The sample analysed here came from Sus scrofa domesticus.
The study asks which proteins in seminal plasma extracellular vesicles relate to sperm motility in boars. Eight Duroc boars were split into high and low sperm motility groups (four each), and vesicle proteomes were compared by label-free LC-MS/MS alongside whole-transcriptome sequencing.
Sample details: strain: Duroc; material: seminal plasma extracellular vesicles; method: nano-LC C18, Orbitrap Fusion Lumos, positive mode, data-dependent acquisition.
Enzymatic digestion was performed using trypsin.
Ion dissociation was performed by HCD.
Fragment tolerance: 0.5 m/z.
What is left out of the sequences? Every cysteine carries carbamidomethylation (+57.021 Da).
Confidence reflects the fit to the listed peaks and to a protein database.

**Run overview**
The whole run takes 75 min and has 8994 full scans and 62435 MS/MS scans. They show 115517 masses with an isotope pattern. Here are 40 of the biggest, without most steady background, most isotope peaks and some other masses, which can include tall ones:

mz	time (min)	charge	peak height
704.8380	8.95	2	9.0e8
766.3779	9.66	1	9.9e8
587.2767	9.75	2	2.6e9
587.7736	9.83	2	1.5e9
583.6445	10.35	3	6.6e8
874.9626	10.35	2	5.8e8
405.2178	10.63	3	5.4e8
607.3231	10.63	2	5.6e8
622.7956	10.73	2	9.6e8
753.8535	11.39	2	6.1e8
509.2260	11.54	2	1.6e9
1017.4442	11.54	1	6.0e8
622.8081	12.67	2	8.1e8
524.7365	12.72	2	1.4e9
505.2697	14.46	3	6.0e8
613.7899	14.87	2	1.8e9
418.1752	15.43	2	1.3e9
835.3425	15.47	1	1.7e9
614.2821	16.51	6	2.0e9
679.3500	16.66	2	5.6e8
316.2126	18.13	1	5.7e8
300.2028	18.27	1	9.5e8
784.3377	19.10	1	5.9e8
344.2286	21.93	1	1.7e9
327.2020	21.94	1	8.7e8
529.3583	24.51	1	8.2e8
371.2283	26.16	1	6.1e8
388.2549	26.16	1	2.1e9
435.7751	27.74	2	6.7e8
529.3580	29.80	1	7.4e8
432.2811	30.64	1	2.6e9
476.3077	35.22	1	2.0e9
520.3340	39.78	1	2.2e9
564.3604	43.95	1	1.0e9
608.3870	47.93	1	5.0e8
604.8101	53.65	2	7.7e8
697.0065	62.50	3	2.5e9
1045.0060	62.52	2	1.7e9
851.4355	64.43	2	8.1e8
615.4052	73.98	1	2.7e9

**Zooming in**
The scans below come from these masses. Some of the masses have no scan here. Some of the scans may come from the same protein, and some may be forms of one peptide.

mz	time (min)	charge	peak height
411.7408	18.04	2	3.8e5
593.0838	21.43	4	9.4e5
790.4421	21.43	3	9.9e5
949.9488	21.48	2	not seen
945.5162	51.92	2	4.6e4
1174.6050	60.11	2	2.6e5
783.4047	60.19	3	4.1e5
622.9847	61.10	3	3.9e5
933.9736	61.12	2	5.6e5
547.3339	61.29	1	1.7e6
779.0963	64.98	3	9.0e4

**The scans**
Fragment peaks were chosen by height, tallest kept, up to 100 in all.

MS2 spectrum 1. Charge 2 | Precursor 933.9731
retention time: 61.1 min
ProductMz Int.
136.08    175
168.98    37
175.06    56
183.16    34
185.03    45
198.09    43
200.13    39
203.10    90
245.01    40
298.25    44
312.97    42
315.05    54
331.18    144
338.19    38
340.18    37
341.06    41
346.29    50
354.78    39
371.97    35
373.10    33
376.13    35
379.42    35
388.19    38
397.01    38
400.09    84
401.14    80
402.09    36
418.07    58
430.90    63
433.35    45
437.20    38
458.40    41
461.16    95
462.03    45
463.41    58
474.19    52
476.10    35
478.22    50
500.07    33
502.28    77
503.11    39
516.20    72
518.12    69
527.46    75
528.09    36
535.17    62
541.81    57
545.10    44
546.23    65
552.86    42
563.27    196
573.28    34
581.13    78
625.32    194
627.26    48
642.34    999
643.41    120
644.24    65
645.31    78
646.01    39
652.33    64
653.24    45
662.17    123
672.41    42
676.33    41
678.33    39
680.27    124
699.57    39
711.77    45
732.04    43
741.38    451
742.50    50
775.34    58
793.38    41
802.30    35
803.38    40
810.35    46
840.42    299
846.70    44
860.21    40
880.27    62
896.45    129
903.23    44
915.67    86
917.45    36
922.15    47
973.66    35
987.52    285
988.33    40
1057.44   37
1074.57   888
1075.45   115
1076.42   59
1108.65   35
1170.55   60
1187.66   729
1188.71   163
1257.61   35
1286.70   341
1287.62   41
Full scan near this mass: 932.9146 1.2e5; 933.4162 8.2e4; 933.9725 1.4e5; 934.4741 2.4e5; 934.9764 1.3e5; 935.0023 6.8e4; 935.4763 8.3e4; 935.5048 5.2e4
Top hit: SDQSYVISFVVPNQQR (99%)
Explained peaks: 136.08 -> immonium Y | 185.03 -> b2-18 | 203.10 -> b2 | 331.18 -> b3 | 400.09 -> b4-18 | 418.07 -> b4 | 563.27 -> b5-18 | 581.13 -> b5 | 625.32 -> y5-17 | 642.34 -> y5 | 643.41 -> y5+i | 652.33 -> a6 | 662.17 -> b6-18 | 680.27 -> b6 | 741.38 -> y6 | 742.50 -> y6+i | 775.34 -> b7-18 | 793.38 -> b7 | 840.42 -> y7 | 987.52 -> y8 | 988.33 -> y8+i | 1074.57 -> y9 | 1075.45 -> y9+i | 1187.66 -> y10 | 1188.71 -> y10+i | 1286.70 -> y11 | 1287.62 -> y11+i

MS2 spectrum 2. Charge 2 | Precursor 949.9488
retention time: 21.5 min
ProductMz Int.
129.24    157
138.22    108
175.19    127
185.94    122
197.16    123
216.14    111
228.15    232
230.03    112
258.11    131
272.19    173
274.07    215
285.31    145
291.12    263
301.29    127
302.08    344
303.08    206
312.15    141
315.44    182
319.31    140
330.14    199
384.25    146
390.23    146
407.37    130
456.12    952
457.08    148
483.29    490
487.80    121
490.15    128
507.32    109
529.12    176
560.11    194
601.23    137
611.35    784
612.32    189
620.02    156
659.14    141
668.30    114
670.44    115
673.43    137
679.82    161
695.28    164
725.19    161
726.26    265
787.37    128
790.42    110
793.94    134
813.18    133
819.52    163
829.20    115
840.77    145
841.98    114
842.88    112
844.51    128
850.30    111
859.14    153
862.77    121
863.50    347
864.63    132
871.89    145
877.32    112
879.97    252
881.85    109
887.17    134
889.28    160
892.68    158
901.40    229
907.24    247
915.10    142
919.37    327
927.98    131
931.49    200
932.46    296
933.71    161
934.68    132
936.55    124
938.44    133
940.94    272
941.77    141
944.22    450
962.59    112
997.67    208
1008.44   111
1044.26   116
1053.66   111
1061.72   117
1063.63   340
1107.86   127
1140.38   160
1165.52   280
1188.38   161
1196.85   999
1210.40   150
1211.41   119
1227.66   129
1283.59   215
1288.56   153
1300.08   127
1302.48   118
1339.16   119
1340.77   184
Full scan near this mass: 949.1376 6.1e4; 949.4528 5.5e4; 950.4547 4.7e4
Top hit: DWQEGGYTVHDKPNPR (99%)
Explained peaks: 175.19 -> y1 | 272.19 -> y2 | 274.07 -> a2 | 302.08 -> b2 | 483.29 -> y4 | 611.35 -> y5 | 612.32 -> y5+i | 863.50 -> y7 | 864.63 -> y7+i | 919.37 -> b8-18 | 940.94 -> precursor-18^2 | 962.59 -> y8 | 1063.63 -> y9 | 1283.59 -> y11 | 1288.56 -> b11 | 1340.77 -> y12

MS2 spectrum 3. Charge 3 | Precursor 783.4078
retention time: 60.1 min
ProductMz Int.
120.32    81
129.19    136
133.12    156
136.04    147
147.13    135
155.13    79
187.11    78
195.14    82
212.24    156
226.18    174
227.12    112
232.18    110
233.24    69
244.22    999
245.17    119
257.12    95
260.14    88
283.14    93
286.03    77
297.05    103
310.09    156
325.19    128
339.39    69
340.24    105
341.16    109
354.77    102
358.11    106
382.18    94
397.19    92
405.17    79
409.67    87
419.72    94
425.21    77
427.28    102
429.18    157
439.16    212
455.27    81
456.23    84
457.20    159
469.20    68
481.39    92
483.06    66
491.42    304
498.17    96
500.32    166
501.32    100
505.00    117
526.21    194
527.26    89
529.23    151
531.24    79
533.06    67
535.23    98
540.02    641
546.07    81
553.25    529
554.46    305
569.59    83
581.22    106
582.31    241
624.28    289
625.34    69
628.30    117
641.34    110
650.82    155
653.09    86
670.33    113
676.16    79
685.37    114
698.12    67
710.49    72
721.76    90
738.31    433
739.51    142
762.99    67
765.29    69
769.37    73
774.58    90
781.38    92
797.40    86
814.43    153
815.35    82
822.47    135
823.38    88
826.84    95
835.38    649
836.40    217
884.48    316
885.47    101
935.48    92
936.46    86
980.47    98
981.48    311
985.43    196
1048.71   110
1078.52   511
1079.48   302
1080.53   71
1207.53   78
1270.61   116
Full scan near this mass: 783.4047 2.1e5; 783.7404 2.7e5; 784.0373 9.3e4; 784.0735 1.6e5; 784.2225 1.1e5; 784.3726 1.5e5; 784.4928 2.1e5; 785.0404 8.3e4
Top hit: ATAGGVPNIGFVGEPPPYAPPDPK (99%)
Explained peaks: 136.04 -> immonium Y | 147.13 -> y1 | 155.13 -> b2-18 | 226.18 -> b3-18 or y2-18 | 244.22 -> y2 | 283.14 -> b4-18 | 358.11 -> b5 | 429.18 -> a6 | 439.16 -> b6-18 or y4-17 | 456.23 -> y4 | 457.20 -> b6 | 491.42 -> y9^2 | 535.23 -> y5-18 | 540.02 -> y10^2 | 553.25 -> y5 | 624.28 -> y6 | 625.34 -> y6+i | 769.37 -> y7-18 | 781.38 -> b9 or b17^2 | 884.48 -> y8 | 885.47 -> y8+i | 981.48 -> y9 | 985.43 -> b11 | 1078.52 -> y10 | 1079.48 -> y10+i | 1207.53 -> y11 | 1270.61 -> b14

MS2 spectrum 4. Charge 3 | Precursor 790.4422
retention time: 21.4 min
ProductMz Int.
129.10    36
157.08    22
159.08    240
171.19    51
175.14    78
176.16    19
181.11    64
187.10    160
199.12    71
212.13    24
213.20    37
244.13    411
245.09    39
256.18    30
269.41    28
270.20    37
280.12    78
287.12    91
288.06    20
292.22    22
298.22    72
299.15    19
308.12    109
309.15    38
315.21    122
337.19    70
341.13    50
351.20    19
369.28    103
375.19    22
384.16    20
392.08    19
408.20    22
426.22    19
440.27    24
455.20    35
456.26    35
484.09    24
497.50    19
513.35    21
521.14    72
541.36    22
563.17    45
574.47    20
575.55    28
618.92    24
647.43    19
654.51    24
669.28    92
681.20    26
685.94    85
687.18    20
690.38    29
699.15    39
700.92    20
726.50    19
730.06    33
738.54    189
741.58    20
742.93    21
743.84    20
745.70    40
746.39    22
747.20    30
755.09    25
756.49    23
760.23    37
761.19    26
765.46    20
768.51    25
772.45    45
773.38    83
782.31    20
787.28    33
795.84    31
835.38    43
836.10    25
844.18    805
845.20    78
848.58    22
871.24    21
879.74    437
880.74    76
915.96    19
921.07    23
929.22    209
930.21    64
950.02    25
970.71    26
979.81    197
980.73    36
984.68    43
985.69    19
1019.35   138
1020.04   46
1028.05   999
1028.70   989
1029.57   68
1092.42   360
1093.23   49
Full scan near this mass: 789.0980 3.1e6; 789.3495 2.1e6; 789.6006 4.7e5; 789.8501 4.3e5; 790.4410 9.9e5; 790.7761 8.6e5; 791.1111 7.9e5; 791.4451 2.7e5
Top hit: SVGAPTVAPNPASAPSAPQKPLRR (99%)
Explained peaks: 159.08 -> a2 | 175.14 -> y1 | 187.10 -> b2 | 244.13 -> b3 | 287.12 -> a4 | 315.21 -> b4 | 513.35 -> b6 | 541.36 -> y4 | 654.51 -> y12^2 | 669.28 -> y5 | 685.94 -> y20^3 | 738.54 -> y14^2 or b17^2 | 844.18 -> y16^2 | 879.74 -> y17^2 | 929.22 -> y18^2 | 979.81 -> y19^2 | 1028.05 -> y20^2 | 1092.42 -> y22^2

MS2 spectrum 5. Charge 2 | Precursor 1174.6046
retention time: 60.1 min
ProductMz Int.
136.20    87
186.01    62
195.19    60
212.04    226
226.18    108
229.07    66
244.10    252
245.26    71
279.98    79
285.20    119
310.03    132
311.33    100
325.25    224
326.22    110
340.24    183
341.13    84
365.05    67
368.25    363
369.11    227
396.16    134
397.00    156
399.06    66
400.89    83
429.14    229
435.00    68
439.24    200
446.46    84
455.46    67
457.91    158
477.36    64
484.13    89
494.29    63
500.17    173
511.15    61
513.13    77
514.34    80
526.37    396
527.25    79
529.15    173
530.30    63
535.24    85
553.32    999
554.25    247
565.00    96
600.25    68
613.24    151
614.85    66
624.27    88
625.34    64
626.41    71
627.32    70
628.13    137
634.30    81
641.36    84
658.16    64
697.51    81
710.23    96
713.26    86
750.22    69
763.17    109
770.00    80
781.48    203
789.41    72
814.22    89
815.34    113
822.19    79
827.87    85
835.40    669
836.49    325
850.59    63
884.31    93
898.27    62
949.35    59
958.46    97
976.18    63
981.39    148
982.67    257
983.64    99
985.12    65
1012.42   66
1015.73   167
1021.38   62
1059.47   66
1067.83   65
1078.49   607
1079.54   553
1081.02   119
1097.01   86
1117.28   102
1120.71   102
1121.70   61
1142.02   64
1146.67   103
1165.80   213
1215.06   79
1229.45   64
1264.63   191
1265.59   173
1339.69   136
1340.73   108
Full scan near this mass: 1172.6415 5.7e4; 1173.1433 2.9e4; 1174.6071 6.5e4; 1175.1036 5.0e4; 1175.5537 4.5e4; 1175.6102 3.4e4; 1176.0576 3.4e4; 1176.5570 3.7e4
The same neutral mass as scan 3, at another charge and at about the same time. The peaks in common include scan 3's y5, y6, y8, y9 and y10.
Top hit: ATAGGVPNIGFVGEPPPYAPPDPK (90%)
Explained peaks: 136.20 -> immonium Y | 226.18 -> b3-18 or y2-18 | 244.10 -> y2 or b3 | 340.24 -> b5-18 | 429.14 -> a6 | 439.24 -> b6-18 or y4-17 | 526.37 -> a7 | 535.24 -> y5-18 | 553.32 -> y5 | 554.25 -> b7 | 624.27 -> y6 | 781.48 -> b9 | 884.31 -> y8 | 981.39 -> y9 | 1078.49 -> y10 | 1165.80 -> precursor-18^2 | 1264.63 -> y12 | 1265.59 -> y12+i | 1339.69 -> a15

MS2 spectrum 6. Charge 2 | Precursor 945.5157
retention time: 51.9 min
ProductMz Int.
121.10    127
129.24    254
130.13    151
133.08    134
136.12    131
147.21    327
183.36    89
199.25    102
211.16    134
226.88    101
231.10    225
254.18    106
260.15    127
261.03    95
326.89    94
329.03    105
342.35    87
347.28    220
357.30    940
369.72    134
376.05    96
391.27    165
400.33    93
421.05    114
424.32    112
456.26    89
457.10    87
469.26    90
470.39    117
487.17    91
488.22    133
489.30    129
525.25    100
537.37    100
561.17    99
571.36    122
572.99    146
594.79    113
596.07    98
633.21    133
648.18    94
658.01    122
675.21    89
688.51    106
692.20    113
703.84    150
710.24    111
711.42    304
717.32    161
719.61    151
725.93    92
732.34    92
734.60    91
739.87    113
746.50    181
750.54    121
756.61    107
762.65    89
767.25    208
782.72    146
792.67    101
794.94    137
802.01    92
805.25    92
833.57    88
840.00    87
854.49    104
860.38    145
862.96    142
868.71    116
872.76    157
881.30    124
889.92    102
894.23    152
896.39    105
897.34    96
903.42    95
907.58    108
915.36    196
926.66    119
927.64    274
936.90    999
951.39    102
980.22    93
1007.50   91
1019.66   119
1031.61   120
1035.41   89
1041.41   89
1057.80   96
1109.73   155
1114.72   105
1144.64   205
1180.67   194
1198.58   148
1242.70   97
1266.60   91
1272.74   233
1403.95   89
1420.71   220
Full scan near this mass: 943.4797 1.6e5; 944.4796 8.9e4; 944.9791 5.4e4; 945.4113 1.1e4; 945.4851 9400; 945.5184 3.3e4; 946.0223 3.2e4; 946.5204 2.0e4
Top hit: EAANTMKLERFEIPIK (99%)
Explained peaks: 147.21 -> y1 | 254.18 -> b3-18 | 260.15 -> y2 | 357.30 -> y3 | 469.26 -> b5-18 | 470.39 -> y4 | 487.17 -> b5 | 572.99 -> y9^2 or b10^2 | 746.50 -> y6 | 936.90 -> precursor-18^2 | 1031.61 -> y8 | 1144.64 -> b10 or y9 | 1272.74 -> y10 | 1403.95 -> y11 | 1420.71 -> b12

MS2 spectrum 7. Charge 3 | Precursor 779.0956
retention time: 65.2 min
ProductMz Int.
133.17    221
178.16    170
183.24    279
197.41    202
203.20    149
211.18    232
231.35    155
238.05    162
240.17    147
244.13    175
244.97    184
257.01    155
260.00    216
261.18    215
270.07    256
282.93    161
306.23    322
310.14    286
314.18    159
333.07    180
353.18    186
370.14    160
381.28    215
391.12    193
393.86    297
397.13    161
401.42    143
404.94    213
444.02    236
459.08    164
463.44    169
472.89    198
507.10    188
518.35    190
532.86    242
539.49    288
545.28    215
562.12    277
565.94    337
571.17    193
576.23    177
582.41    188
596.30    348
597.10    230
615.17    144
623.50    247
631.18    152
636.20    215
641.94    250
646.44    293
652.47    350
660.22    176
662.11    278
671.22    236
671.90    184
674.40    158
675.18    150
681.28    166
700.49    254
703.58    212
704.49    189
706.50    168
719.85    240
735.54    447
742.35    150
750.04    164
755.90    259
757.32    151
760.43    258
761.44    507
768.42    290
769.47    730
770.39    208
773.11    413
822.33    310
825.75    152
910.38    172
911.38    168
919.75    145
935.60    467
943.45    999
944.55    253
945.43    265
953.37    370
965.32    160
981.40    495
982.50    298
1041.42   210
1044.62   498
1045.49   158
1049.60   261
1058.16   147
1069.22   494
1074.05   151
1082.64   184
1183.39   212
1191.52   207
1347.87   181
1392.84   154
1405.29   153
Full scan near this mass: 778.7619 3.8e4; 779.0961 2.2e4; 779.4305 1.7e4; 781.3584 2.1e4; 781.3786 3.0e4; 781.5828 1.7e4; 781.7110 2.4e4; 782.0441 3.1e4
Top hit: GGGLPREDAGAPLVTPSLLQMVR selected as M+1 (30%)
Explained peaks: 203.20 -> y3^2 | 596.30 -> b13^2 | 646.44 -> y5 | 773.11 -> precursor-18^3 | 910.38 -> b10 | 943.45 -> y8 | 944.55 -> y8+i | 981.40 -> b11 | 982.50 -> b11+i | 1044.62 -> y9 | 1045.49 -> y9+i | 1191.52 -> b13

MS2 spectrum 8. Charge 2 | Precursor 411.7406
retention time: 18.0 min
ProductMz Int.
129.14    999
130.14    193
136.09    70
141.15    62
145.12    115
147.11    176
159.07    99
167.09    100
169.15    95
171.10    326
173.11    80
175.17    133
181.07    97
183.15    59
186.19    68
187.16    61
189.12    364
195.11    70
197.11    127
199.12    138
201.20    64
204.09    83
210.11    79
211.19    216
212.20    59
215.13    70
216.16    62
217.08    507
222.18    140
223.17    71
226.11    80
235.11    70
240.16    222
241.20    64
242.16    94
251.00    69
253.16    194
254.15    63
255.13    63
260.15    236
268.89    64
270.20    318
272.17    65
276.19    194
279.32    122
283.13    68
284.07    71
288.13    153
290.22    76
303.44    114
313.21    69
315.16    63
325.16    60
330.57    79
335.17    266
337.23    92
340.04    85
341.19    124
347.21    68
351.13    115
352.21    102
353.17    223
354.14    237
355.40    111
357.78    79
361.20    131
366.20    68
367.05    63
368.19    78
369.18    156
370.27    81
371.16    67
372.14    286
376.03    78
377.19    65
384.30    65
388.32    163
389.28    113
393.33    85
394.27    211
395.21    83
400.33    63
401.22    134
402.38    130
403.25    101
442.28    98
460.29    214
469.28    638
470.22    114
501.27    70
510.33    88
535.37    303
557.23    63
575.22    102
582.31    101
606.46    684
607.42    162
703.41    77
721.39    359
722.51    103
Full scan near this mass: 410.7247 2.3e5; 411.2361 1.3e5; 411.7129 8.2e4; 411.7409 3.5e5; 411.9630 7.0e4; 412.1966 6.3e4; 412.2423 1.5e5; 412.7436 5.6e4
Top hit: TDAFKLK (99%)
Explained peaks: 129.14 -> y1-18 | 147.11 -> y1 | 189.12 -> a2 | 199.12 -> b2-18 | 217.08 -> b2 | 242.16 -> y2-18 | 260.15 -> y2 or a3 | 270.20 -> b3-18 | 288.13 -> b3 | 361.20 -> y6^2 | 388.32 -> y3 | 535.37 -> y4 | 606.46 -> y5 | 607.42 -> y5+i | 703.41 -> y6-18 | 721.39 -> y6 | 722.51 -> y6+i

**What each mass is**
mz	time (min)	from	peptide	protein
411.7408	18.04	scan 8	TDAFKLK	ACSL4
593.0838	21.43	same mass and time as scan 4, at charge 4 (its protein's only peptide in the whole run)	SVGAPTVAPNPASAPSAPQKPLRR	NHSL3 (rests on one peptide)
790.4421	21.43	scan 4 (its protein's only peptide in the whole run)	SVGAPTVAPNPASAPSAPQKPLRR	NHSL3 (rests on one peptide)
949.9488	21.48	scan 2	DWQEGGYTVHDKPNPR	ACSL4
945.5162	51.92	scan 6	EAANTMKLERFEIPIK	ACSL4
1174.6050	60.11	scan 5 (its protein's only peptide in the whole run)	ATAGGVPNIGFVGEPPPYAPPDPK	PRRT1B (rests on one peptide)
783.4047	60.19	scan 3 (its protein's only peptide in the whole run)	ATAGGVPNIGFVGEPPPYAPPDPK	PRRT1B (rests on one peptide)
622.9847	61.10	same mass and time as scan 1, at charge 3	SDQSYVISFVVPNQQR	ACSL4
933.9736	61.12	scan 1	SDQSYVISFVVPNQQR	ACSL4
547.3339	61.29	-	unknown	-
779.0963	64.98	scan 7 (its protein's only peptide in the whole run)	GGGLPREDAGAPLVTPSLLQMVR selected as M+1 (only a guess)	NHSL3, if the peptide is right (rests on one peptide)

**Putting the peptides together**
- Scans 1, 2, 6 and 8: 4 peptides of long-chain-fatty-acid--CoA ligase (ACSL4, A0A0B8RW50). These scans cover residues 460-475, 566-581, 614-629 and 645-651 of its 670 residues.